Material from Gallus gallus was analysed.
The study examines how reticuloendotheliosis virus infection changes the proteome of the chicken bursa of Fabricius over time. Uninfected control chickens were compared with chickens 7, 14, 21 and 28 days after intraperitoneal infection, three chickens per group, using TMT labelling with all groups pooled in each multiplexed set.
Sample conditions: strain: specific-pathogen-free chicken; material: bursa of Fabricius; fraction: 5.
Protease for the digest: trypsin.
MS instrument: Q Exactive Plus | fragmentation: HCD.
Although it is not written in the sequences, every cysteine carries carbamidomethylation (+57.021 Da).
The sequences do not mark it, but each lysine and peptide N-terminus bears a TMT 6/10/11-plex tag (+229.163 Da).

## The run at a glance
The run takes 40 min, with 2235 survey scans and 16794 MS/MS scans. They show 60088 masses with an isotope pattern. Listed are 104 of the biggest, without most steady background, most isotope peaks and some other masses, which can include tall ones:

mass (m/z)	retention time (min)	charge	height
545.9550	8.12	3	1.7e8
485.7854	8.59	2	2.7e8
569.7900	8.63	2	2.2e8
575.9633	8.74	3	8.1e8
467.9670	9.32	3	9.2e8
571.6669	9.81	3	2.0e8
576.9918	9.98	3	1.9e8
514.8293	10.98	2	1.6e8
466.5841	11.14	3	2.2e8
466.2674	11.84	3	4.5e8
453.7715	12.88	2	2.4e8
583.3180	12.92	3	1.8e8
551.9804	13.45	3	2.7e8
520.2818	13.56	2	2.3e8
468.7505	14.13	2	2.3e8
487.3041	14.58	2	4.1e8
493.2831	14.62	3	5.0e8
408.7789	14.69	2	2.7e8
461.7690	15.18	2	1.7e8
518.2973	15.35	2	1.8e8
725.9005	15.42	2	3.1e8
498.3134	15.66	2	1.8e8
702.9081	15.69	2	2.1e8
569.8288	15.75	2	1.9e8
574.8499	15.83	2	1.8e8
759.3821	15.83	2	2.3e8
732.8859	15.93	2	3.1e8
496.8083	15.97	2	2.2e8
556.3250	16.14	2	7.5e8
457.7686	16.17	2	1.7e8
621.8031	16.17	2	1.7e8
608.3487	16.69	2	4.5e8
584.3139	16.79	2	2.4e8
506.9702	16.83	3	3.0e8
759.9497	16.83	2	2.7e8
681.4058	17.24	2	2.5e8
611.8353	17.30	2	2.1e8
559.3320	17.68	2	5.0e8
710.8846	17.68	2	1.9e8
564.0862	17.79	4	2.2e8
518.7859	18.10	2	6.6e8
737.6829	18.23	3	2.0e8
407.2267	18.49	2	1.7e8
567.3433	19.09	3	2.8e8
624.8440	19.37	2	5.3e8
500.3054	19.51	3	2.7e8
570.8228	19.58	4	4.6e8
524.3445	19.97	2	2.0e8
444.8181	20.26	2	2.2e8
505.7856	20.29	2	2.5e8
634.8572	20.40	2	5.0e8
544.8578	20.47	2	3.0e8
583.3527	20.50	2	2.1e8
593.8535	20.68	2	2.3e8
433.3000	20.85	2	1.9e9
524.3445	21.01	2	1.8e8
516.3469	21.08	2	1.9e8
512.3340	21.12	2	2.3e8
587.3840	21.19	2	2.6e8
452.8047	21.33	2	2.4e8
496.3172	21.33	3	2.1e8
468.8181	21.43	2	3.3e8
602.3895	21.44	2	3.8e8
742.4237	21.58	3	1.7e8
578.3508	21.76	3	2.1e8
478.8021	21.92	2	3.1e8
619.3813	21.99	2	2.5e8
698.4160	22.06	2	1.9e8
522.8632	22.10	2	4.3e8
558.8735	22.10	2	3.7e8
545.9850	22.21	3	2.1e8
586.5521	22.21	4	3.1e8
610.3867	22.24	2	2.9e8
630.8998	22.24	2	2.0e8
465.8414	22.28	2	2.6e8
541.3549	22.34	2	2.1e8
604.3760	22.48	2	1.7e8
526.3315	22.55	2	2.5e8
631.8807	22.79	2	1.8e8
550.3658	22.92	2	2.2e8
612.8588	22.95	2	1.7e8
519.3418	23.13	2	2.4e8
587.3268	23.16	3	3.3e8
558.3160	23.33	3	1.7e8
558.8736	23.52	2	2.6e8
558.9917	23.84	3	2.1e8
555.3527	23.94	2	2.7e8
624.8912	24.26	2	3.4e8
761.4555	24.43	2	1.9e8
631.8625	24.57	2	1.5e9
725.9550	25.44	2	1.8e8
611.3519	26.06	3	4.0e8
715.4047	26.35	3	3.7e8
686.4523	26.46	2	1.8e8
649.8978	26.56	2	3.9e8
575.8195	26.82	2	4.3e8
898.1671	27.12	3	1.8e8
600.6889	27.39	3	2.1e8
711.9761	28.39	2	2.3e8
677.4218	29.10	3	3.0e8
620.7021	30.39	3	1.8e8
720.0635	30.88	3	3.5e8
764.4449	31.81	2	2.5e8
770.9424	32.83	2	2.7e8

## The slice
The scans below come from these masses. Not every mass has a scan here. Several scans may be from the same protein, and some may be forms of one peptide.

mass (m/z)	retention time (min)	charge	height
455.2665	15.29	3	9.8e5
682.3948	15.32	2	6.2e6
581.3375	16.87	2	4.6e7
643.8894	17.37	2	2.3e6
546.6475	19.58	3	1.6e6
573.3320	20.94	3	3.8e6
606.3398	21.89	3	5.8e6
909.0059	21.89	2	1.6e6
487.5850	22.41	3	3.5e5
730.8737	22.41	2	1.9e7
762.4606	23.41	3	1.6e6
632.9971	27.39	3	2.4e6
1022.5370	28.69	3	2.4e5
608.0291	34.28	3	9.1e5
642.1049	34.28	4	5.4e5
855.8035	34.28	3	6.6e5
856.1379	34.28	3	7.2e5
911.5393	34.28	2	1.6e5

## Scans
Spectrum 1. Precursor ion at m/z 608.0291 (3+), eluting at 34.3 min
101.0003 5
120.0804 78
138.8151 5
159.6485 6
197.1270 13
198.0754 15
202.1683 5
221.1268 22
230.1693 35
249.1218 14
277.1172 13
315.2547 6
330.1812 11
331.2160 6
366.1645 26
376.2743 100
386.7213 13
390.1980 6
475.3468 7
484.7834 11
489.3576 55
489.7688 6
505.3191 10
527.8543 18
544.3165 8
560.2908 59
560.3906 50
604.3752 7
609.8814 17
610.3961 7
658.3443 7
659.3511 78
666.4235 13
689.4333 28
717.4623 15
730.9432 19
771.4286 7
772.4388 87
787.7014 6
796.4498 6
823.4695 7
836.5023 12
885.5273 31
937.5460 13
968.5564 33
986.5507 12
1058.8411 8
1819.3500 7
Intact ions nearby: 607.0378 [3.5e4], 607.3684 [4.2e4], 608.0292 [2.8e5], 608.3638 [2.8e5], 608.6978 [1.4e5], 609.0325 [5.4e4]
Assigned peaks:
- y1 +K, 376.2743
- y2 +L, 489.3576
- y3 +A, 560.3906
- y4 +E, 689.4333
- y5 +F, 836.5023
- y6 +T, 937.5460
- b1 +T, 331.2160
- b3 +ND, 560.2908
- b4 +V, 659.3511
- b5 +L, 772.4388
- b6 +L, 885.5273
- b7 +T, 986.5507
- b7-H2O, 968.5564
- TF-CO internal, 221.1268
- TF internal, 249.1218
- FE internal, 277.1172
- imm(F), 120.0804
- whole tag, 230.1693
Top hit: TNDVLLTFEALK [99%]

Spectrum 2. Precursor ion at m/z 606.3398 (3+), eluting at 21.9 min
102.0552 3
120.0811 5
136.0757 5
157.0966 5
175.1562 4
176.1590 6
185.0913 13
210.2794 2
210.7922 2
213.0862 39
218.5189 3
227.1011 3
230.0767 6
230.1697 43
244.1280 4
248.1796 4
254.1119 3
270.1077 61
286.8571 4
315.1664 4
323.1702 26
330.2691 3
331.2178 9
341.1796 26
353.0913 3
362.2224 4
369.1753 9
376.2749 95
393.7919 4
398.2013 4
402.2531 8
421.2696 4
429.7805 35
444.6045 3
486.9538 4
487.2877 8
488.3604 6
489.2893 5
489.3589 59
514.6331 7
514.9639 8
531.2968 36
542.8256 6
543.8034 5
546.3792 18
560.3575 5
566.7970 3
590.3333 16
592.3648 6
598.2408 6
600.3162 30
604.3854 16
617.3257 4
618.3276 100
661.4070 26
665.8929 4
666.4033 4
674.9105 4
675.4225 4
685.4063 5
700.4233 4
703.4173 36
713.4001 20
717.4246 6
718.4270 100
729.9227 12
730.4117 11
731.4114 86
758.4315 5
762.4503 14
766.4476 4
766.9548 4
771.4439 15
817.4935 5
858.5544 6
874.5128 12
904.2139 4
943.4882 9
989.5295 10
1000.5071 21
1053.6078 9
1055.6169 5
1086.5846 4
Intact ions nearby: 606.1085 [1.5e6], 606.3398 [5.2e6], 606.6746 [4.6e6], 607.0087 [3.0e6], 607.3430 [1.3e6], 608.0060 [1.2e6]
Assigned peaks:
- y1 +K, 376.2749
- y2 +I, 489.3589
- y3 +D, 604.3854
- y4 +G, 661.4070
- y5 +G, 718.4270
- y6 +V, 817.4935
- y7 +G, 874.5128
- y9 +PD, 1086.5846
- y9^2+, 543.8034
- b1 +T, 331.2178
- b2 +A, 402.2531
- b3 +E, 531.2968
- b4 +S, 618.3276
- b5 +I, 731.4114
- b7 +PD, 943.4882
- b8 +G, 1000.5071
- y5-H2O, 700.4233
- b4-H2O, 600.3162
- b5-H2O, 713.4001
- a4, 590.3333
- a5, 703.4173
- GV internal, 157.0966
- PD-CO internal, 185.0913
- PD internal, 213.0862
- GGD internal, 230.0767
- PDG internal, 270.1077
- PDGV internal, 369.1753
- imm(E), 102.0552
- whole tag, 230.1697
Top hit: TAESIPDGVGGDIK [99%]
Probably co-isolated: RKDPEVFQTVSEGLK, 4+, precursor 605.86. Ions: y3 546.3792, y4 675.4225, y5 762.4503, b3 858.5544

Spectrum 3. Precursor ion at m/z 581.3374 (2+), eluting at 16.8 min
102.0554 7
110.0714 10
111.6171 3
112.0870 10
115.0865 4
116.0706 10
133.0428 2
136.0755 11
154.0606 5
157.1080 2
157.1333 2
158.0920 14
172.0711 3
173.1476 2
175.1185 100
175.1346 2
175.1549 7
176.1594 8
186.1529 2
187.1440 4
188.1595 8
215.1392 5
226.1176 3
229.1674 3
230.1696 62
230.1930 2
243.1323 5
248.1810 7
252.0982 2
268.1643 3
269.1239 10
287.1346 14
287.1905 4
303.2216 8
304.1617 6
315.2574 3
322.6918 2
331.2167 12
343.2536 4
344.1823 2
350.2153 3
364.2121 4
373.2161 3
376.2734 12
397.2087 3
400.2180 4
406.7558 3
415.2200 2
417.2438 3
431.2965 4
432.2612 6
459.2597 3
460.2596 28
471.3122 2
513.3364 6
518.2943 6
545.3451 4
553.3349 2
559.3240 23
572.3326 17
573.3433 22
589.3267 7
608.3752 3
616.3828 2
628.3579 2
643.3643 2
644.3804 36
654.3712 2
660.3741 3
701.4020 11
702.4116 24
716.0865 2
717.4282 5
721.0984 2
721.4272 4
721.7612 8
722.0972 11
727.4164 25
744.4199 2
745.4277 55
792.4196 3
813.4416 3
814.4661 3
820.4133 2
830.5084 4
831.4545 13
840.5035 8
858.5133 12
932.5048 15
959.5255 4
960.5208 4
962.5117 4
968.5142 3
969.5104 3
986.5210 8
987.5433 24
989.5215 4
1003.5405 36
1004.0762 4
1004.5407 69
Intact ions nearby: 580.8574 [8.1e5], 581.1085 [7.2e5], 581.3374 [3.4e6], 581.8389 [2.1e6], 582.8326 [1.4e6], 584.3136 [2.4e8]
Assigned peaks:
- y1 +R, 175.1185
- y2 +E, 304.1617
- y3 +I, 417.2438
- y4 +T, 518.2943
- y5 +A, 589.3267
- y6 +L, 702.4116
- y7 +E, 831.4545
- b1 +T, 331.2167
- b2 +E, 460.2596
- b3 +L, 573.3433
- b4 +A, 644.3804
- b5 +T, 745.4277
- b6 +I, 858.5133
- b7 +E, 987.5433
- y1-H2O, 157.1080
- y1-NH3, 158.0920
- y2-NH3, 287.1346
- y3-NH3, 400.2180
- y7-H2O, 813.4416
- b5-H2O, 727.4164
- b6-H2O, 840.5035
- a1, 303.2216
- a2, 432.2612
- a3, 545.3451
- a4, 616.3828
- a5, 717.4282
- precursor-H2O^2+, 572.3326
- TI-CO internal, 187.1440
- TI internal, 215.1392
- EL internal, 243.1323
- TIE internal, 344.1823
- ELAT internal, 415.2200
- imm(E), 102.0554
- imm(R-NH3), 112.0870
- whole tag, 230.1696
Top hit: TELATIER [99%]

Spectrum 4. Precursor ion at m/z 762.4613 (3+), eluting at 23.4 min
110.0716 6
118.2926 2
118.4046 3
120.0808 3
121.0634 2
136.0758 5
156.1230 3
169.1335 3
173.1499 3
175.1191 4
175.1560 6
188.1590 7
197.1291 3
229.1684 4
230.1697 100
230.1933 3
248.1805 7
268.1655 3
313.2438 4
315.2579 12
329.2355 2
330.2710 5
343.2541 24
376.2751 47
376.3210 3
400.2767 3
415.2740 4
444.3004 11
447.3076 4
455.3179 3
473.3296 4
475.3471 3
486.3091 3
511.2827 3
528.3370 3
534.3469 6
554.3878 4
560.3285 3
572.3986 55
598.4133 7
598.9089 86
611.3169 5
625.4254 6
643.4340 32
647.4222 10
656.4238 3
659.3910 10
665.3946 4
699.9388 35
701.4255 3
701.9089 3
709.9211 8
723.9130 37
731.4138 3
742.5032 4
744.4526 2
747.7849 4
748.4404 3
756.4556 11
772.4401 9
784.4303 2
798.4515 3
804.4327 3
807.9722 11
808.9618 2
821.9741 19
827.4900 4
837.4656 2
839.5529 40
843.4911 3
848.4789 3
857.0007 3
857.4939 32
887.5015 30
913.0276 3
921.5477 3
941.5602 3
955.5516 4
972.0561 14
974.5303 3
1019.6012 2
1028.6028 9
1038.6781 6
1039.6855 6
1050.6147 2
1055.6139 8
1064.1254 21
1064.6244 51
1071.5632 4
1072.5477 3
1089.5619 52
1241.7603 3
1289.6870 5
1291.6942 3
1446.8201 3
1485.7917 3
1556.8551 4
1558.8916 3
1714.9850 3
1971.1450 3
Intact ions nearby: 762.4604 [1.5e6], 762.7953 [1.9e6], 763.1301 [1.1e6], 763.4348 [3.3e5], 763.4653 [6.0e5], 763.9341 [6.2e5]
Assigned peaks:
- y1 +K, 376.2751
- y2 +V, 475.3471
- y3 +P, 572.3986
- y4 +A, 643.4340
- y5 +V, 742.5032
- y6 +P, 839.5529
- y7^2+ +K, 598.9089
- y8^2+ +D, 656.4238
- y9^2+ +S, 699.9388
- y13^2+, 921.5477
- y14^2+ +T, 972.0561
- b1 +L, 343.2541
- b2 +T, 444.3004
- b4 +QS, 659.3910
- b6 +LD, 887.5015
- b7 +S, 974.5303
- b8 +D, 1089.5619
- b9 +K, 1446.8201
- b9^2+, 723.9130
- b10^2+ +P, 772.4401
- b11^2+ +V, 821.9741
- b12^2+ +A, 857.4939
- b14^2+ +PV, 955.5516
- y3-H2O, 554.3878
- y4-H2O, 625.4254
- y8-H2O^2+, 647.4222
- y10-H2O^2+, 748.4404
- y13-NH3^2+, 913.0276
- b12-H2O^2+, 848.4789
- a1, 315.2579
- precursor-H2O^3+, 756.4556
- PV-CO internal, 169.1335
- PV internal, 197.1291
- PVA internal, 268.1655
- KP internal, 455.3179
- whole tag, 230.1697
Top hit: LTQSLDSDKPVAPVK [99%]

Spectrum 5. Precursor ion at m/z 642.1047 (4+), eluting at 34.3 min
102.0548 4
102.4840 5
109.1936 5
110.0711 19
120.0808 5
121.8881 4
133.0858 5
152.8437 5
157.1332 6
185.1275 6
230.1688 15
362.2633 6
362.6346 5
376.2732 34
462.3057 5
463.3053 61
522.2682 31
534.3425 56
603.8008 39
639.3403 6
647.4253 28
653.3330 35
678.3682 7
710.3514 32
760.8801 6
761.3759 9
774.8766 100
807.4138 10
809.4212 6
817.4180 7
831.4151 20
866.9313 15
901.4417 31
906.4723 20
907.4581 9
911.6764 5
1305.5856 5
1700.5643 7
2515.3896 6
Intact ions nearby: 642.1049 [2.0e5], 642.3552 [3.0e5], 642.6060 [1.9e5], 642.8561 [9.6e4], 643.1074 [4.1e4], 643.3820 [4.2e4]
Assigned peaks:
- y1 +K, 376.2732
- y2 +S, 463.3053
- y3 +A, 534.3425
- y4 +L, 647.4253
- b4, 678.3682
- b6 +EV, 906.4723
- b7^2+ +H, 522.2682
- b8^2+ +Y, 603.8008
- b9^2+ +V, 653.3330
- b10^2+ +N, 710.3514
- b11^2+ +E, 774.8766
- b12^2+ +I, 831.4151
- b13^2+ +A, 866.9313
- b14-H2O^2+, 901.4417
- IA-CO internal, 157.1332
- IA internal, 185.1275
- imm(E), 102.0548
- imm(H), 110.0711
- whole tag, 230.1688
Top hit: YAVDEVHYVNEIASVLASK [99%]

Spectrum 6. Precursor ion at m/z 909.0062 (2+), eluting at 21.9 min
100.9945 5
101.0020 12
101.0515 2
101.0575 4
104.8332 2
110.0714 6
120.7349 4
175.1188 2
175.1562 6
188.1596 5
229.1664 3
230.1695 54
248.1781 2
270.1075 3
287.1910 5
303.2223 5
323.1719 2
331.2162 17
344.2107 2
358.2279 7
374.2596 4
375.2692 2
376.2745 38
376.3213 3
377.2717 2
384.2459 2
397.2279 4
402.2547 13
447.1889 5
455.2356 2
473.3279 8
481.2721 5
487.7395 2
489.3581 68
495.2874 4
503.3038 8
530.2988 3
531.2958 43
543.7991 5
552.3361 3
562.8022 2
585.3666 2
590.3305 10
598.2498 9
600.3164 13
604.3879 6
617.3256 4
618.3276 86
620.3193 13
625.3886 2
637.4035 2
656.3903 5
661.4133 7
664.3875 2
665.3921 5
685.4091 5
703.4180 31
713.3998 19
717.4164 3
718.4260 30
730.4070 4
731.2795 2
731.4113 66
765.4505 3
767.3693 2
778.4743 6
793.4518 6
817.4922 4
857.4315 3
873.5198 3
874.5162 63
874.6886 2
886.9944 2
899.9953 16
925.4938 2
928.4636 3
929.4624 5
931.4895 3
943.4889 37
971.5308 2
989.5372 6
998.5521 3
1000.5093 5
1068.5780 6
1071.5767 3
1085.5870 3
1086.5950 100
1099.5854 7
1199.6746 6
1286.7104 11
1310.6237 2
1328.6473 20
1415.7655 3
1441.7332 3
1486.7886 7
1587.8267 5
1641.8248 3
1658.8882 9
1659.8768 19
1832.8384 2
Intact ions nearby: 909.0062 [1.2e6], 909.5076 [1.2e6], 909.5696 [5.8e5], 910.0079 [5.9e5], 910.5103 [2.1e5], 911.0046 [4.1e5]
Same neutral mass as scan 2, in a different charge state and at about the same time. Shared peaks include scan 2's y1, y2, y3, y5, y6, y7, y9 and y9^2+.
Assigned peaks:
- y1 +K, 376.2745
- y2 +I, 489.3581
- y3 +D, 604.3879
- y5 +GG, 718.4260
- y6 +V, 817.4922
- y7 +G, 874.5162
- y8 +D, 989.5372
- y9 +P, 1086.5950
- y9^2+, 543.7991
- y10 +I, 1199.6746
- y11 +S, 1286.7104
- y13 +AE, 1486.7886
- b1 +T, 331.2162
- b2 +A, 402.2547
- b3 +E, 531.2958
- b4 +S, 618.3276
- b5 +I, 731.4113
- b7 +PD, 943.4889
- b8 +G, 1000.5093
- b9 +V, 1099.5854
- b12 +GGD, 1328.6473
- b13 +I, 1441.7332
- y8-H2O, 971.5308
- y9-H2O, 1068.5780
- b2-H2O, 384.2459
- b4-H2O, 600.3164
- b5-H2O, 713.3998
- a1, 303.2223
- a2, 374.2596
- a3, 503.3038
- a4, 590.3305
- a5, 703.4180
- precursor-H2O^2+, 899.9953
- PDG internal, 270.1075
- whole tag, 230.1695
Top hit: TAESIPDGVGGDIK [99%]

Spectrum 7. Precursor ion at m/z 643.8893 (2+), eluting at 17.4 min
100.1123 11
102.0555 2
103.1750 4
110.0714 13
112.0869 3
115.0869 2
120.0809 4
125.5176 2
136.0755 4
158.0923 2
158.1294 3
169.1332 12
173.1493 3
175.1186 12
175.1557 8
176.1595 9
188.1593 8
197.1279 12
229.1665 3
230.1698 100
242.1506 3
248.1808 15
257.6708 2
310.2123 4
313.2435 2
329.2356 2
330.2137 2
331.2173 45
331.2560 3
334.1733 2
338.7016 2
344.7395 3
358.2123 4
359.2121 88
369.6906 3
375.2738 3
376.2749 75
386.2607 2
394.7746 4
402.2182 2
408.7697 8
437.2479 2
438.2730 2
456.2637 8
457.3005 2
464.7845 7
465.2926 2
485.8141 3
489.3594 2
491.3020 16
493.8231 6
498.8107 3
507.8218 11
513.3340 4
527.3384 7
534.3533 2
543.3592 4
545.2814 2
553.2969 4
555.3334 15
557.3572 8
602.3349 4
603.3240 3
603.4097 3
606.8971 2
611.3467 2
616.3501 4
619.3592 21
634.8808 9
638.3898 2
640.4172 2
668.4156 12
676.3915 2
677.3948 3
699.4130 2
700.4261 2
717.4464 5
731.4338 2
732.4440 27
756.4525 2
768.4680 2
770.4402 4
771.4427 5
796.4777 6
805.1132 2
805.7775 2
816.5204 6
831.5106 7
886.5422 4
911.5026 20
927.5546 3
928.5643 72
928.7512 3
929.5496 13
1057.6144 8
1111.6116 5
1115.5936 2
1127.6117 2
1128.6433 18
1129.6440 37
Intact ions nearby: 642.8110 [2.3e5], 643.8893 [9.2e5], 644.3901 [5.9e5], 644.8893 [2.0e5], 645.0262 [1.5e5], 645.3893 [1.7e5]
Assigned peaks:
- y1 +K, 376.2749
- y2 +D, 491.3020
- y3 +Q, 619.3592
- y4 +L, 732.4440
- y5 +V, 831.5106
- y6 +P, 928.5643
- y6^2+, 464.7845
- b1 +E, 359.2121
- b2 +P, 456.2637
- b3 +V, 555.3334
- b4 +L, 668.4156
- b5 +Q, 796.4777
- b6 +D, 911.5026
- y3-NH3, 602.3349
- y4-NH3^2+, 358.2123
- a1, 331.2173
- a3, 527.3384
- a4, 640.4172
- precursor-H2O^2+, 634.8808
- PV-CO internal, 169.1332
- PV internal, 197.1279
- LQ internal, 242.1506
- PVL internal, 310.2123
- PVLQ internal, 438.2730
- PVLQD internal, 553.2969
- imm(E), 102.0555
- whole tag, 230.1698
Top hit: EPVLQDK [99%]

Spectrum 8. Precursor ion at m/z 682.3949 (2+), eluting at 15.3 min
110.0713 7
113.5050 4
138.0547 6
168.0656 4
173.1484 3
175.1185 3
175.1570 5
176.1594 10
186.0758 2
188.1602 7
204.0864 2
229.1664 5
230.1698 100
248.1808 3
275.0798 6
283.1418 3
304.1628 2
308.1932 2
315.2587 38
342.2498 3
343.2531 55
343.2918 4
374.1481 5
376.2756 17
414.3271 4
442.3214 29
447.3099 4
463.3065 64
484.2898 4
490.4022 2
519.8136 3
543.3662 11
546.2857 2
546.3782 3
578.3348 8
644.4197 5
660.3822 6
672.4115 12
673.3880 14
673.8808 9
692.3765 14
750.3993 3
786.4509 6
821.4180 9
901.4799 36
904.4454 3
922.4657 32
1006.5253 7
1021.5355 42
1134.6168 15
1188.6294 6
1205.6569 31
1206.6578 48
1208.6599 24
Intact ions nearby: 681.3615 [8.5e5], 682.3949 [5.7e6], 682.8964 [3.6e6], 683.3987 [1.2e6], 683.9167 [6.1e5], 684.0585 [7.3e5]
Assigned peaks:
- y1 +K, 376.2756
- y2 +S, 463.3065
- y3 +D, 578.3348
- y4 +N, 692.3765
- y5 +E, 821.4180
- y6 +T, 922.4657
- y7 +V, 1021.5355
- b1 +I, 343.2531
- b2 +V, 442.3214
- b3 +T, 543.3662
- b4 +E, 672.4115
- b5 +N, 786.4509
- b6 +D, 901.4799
- a1, 315.2587
- a2, 414.3271
- a4, 644.4197
- precursor-H2O^2+, 673.3880
- precursor-NH3^2+, 673.8808
- whole tag, 230.1698
Top hit: IVTENDSK [99%]

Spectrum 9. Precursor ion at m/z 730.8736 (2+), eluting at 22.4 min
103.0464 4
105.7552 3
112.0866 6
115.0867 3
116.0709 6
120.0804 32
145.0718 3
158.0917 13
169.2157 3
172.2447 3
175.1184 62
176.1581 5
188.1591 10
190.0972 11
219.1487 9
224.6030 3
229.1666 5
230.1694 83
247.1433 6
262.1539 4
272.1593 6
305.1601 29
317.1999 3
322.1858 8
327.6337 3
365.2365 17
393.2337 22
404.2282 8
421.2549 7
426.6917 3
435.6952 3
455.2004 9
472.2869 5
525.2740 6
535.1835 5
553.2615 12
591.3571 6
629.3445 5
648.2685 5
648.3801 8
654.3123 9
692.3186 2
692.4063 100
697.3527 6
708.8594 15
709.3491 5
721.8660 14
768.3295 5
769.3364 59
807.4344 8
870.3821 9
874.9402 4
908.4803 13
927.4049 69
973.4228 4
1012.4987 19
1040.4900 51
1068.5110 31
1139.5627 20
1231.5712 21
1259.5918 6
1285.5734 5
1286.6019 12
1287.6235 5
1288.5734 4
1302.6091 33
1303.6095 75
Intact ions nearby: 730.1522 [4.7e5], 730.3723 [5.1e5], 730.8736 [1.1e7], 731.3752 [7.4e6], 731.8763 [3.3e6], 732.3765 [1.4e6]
Assigned peaks:
- y1 +R, 175.1184
- y2 +F, 322.1858
- y3 +V, 421.2549
- y5 +GI, 591.3571
- y6 +T, 692.4063
- y7 +D, 807.4344
- y8 +T, 908.4803
- y9 +C, 1068.5110
- b1 +Y, 393.2337
- b2 +C, 553.2615
- b3 +T, 654.3123
- b4 +D, 769.3364
- b5 +T, 870.3821
- b6 +G, 927.4049
- b7 +I, 1040.4900
- b8 +V, 1139.5627
- y1-NH3, 158.0917
- y2-NH3, 305.1601
- a1, 365.2365
- a7, 1012.4987
- precursor-H2O^2+, 721.8660
- VF-CO internal, 219.1487
- VF internal, 247.1433
- TGI internal, 272.1593
- imm(R-NH3), 112.0866
- imm(F), 120.0804
- whole tag, 230.1694
Top hit: YCTDTGIVFR [99%]

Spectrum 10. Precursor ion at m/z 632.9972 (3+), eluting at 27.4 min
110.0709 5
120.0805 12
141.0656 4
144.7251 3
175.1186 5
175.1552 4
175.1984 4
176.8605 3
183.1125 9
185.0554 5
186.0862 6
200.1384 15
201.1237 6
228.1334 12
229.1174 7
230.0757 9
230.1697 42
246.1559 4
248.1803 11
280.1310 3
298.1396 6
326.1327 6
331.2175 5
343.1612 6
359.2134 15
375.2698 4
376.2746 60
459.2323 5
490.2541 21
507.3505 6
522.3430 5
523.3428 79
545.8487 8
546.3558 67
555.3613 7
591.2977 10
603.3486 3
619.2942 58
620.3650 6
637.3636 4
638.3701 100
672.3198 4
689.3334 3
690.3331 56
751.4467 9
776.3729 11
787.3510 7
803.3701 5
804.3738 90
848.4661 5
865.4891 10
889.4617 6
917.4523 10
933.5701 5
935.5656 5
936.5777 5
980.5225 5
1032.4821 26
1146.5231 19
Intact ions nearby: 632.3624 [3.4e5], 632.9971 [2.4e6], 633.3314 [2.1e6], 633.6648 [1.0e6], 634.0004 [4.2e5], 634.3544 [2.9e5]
Assigned peaks:
- y1 +K, 376.2746
- y2 +F, 523.3428
- y3 +D, 638.3701
- y4 +I, 751.4467
- y5 +N, 865.4891
- y6 +D, 980.5225
- b1 +E, 359.2134
- b2 +M, 490.2541
- b3 +E, 619.2942
- b4 +A, 690.3331
- b5 +N, 804.3738
- b6 +L, 917.4523
- b7 +D, 1032.4821
- b8 +N, 1146.5231
- y3-H2O, 620.3650
- y5-NH3, 848.4661
- b4-H2O, 672.3198
- b5-NH3, 787.3510
- a1, 331.2175
- a3, 591.2977
- a6, 889.4617
- AN internal, 186.0862
- NL-CO internal, 200.1384
- LD-CO internal, 201.1237
- NL internal, 228.1334
- LD internal, 229.1174
- DN internal, 230.0757
- NLD internal, 343.1612
- imm(F), 120.0805
- whole tag, 230.1697
Top hit: EMEANLDNIDFK [99%]

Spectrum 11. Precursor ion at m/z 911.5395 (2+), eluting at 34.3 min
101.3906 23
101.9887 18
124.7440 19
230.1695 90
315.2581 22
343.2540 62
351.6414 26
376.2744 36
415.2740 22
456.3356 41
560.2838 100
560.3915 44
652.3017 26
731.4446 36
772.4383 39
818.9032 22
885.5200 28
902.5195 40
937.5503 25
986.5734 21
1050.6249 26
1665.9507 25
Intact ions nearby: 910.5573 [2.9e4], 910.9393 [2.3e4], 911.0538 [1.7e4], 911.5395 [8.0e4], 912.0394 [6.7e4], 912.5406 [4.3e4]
The same neutral mass as scan 1, at another charge and at about the same time. The peaks in common include that scan's b3, b5, b6, y1, y3 and y6.
Assigned peaks:
- y1 +K, 376.2744
- y3 +AL, 560.3915
- y6 +TFE, 937.5503
- y7 +L, 1050.6249
- b3 +TND, 560.2838
- b5 +VL, 772.4383
- b6 +L, 885.5200
- b7 +T, 986.5734
- precursor-H2O^2+, 902.5195
- whole tag, 230.1695
Top hit: TNDVLLTFEALK [99%]

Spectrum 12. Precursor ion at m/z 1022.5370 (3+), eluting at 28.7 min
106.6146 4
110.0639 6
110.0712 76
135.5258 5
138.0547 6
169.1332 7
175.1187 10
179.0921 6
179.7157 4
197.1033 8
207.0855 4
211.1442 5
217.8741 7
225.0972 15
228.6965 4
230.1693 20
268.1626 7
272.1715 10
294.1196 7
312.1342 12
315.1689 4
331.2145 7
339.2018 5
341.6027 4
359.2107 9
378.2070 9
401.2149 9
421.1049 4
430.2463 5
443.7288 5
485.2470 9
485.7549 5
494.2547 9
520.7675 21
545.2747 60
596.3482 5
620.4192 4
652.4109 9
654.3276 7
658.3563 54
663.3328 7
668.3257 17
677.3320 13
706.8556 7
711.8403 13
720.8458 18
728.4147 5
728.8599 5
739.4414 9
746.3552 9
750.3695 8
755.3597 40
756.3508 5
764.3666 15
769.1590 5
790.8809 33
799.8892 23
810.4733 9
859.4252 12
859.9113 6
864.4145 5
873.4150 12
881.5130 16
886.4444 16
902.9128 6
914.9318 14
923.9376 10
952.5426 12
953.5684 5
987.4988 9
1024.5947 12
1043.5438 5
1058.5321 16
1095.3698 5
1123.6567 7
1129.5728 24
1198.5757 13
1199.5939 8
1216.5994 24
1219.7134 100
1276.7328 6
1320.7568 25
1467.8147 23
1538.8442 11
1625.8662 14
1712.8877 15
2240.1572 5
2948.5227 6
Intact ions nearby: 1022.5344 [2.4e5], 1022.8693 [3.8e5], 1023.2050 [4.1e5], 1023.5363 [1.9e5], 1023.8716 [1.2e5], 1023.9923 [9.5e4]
Assigned peaks:
- y1 +R, 175.1187
- y2 +P, 272.1715
- y6, 652.4109
- y7 +S, 739.4414
- y8 +A, 810.4733
- y9 +A, 881.5130
- y10 +A, 952.5426
- y13 +PVA, 1219.7134
- y14 +T, 1320.7568
- y15 +F, 1467.8147
- y16 +A, 1538.8442
- y17 +S, 1625.8662
- b1 +E, 359.2107
- b2 +A, 430.2463
- b3 +D, 545.2747
- b4 +L, 658.3563
- b6 +PM, 886.4444
- b7 +T, 987.4988
- b8 +A, 1058.5321
- b9 +A, 1129.5728
- b10 +S, 1216.5994
- b11^2+ +H, 677.3320
- b12^2+ +S, 720.8458
- b13^2+ +S, 764.3666
- b14^2+ +A, 799.8892
- b15^2+ +F, 873.4150
- b16^2+ +T, 923.9376
- b10-H2O, 1198.5757
- b11-H2O^2+, 668.3257
- b12-H2O^2+, 711.8403
- b13-H2O^2+, 755.3597
- b14-H2O^2+, 790.8809
- b15-H2O^2+, 864.4145
- b16-H2O^2+, 914.9318
- a1, 331.2145
- SH-CO internal, 197.1033
- SH-H2O internal, 207.0855
- LP internal, 211.1442
- SH internal, 225.0972
- PVA internal, 268.1626
- PVAA internal, 339.2018
- imm(H), 110.0712
- whole tag, 230.1693
Top hit: EADLPMTAASHSSAFTPVAAAASPVALPR [99%]

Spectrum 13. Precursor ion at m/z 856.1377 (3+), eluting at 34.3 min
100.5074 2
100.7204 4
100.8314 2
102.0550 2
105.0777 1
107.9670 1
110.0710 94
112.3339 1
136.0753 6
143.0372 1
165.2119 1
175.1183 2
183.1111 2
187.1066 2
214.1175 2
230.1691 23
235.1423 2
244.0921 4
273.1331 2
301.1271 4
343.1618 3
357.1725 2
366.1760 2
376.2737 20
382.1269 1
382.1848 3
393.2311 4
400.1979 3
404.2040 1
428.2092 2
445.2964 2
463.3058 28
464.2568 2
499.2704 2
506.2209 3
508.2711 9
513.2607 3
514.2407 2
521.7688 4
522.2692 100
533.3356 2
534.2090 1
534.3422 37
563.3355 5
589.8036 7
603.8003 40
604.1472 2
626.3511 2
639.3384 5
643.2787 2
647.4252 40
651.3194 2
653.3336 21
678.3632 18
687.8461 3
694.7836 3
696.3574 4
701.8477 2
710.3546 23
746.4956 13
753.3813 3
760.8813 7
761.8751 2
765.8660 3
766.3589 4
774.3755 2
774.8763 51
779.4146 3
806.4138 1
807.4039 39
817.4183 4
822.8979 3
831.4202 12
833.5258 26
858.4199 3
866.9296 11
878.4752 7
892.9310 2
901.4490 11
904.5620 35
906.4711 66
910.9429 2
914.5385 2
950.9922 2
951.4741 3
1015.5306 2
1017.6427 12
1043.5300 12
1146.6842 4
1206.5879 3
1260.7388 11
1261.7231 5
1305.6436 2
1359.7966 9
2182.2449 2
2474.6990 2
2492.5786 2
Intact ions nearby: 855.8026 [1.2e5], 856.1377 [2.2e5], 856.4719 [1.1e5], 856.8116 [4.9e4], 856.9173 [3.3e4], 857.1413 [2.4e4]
Assigned peaks:
- y1 +K, 376.2737
- y2 +S, 463.3058
- y3 +A, 534.3422
- y4 +L, 647.4252
- y5 +V, 746.4956
- y6 +S, 833.5258
- y7 +A, 904.5620
- y8 +I, 1017.6427
- y9 +E, 1146.6842
- y10 +N, 1260.7388
- y11 +V, 1359.7966
- b1 +Y, 393.2311
- b3 +AV, 563.3355
- b4 +D, 678.3632
- b5 +E, 807.4039
- b6 +V, 906.4711
- b7 +H, 1043.5300
- b7^2+, 522.2692
- b8 +Y, 1206.5879
- b8^2+, 603.8003
- b9^2+ +V, 653.3336
- b10^2+ +N, 710.3546
- b11^2+ +E, 774.8763
- b12^2+ +I, 831.4202
- b13^2+ +A, 866.9296
- y2-H2O, 445.2964
- b7-H2O^2+, 513.2607
- b10-NH3^2+, 701.8477
- b11-H2O^2+, 765.8660
- b11-NH3^2+, 766.3589
- b12-NH3^2+, 822.8979
- b13-NH3^2+, 858.4199
- b14-H2O^2+, 901.4490
- b15-NH3^2+, 951.4741
- a5, 779.4146
- a6, 878.4752
- a7, 1015.5306
- SV internal, 187.1066
- VN internal, 214.1175
- NE internal, 244.0921
- HY-CO internal, 273.1331
- HY internal, 301.1271
- VNE internal, 343.1618
- NEI internal, 357.1725
- EVH internal, 366.1760
- VHY internal, 400.1979
- NEIA internal, 428.2092
- YVNE internal, 506.2209
- HYVN internal, 514.2407
- imm(E), 102.0550
- imm(H), 110.0710
- imm(Y), 136.0753
- whole tag, 230.1691
Top hit: YAVDEVHYVNEIASVLASK as its M+1 isotope [99%]

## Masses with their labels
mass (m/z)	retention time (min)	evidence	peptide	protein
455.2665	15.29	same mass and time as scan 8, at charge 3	IVTENDSK	SLK
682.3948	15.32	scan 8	IVTENDSK	SLK
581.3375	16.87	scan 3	TELATIER	SLK
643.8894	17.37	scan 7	EPVLQDK	DCAF1
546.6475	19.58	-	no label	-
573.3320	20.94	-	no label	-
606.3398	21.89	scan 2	TAESIPDGVGGDIK	SLK
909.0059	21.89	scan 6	TAESIPDGVGGDIK	SLK
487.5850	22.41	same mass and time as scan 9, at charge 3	YCTDTGIVFR	Xaa-Pro dipeptidase (Q5ZKL3)
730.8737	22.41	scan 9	YCTDTGIVFR	Xaa-Pro dipeptidase (Q5ZKL3)
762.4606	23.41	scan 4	LTQSLDSDKPVAPVK	RAPH1
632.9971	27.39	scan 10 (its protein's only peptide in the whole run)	EMEANLDNIDFK	ADSL (rests on one peptide)
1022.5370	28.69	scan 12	EADLPMTAASHSSAFTPVAAAASPVALPR	DCAF1
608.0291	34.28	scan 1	TNDVLLTFEALK	DCAF1
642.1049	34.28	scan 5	YAVDEVHYVNEIASVLASK	Xaa-Pro dipeptidase (Q5ZKL3)
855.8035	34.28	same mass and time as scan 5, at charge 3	YAVDEVHYVNEIASVLASK	Xaa-Pro dipeptidase (Q5ZKL3)
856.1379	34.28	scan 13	YAVDEVHYVNEIASVLASK as its M+1 isotope	Xaa-Pro dipeptidase (Q5ZKL3)
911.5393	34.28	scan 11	TNDVLLTFEALK	DCAF1

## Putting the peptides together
- Scans 1, 7, 11 and 12: 3 peptides of DDB1- and CUL4-associated factor 1 (DCAF1, A0A8V1A7P9). These scans cover residues 362-373, 789-795 and 870-898 of its 1496 residues.
- Scans 2, 3, 6 and 8: 3 peptides of non-specific serine/threonine protein kinase (SLK, E1BQV7). These scans cover residues 398-411, 834-841 and 1006-1013 of its 1257 residues.
- Scans 5, 9 and 13: 2 peptides of Xaa-Pro dipeptidase (RCJMB04_10d1, Q5ZKL3). These scans cover residues 57-66 and 121-139 of its 497 residues.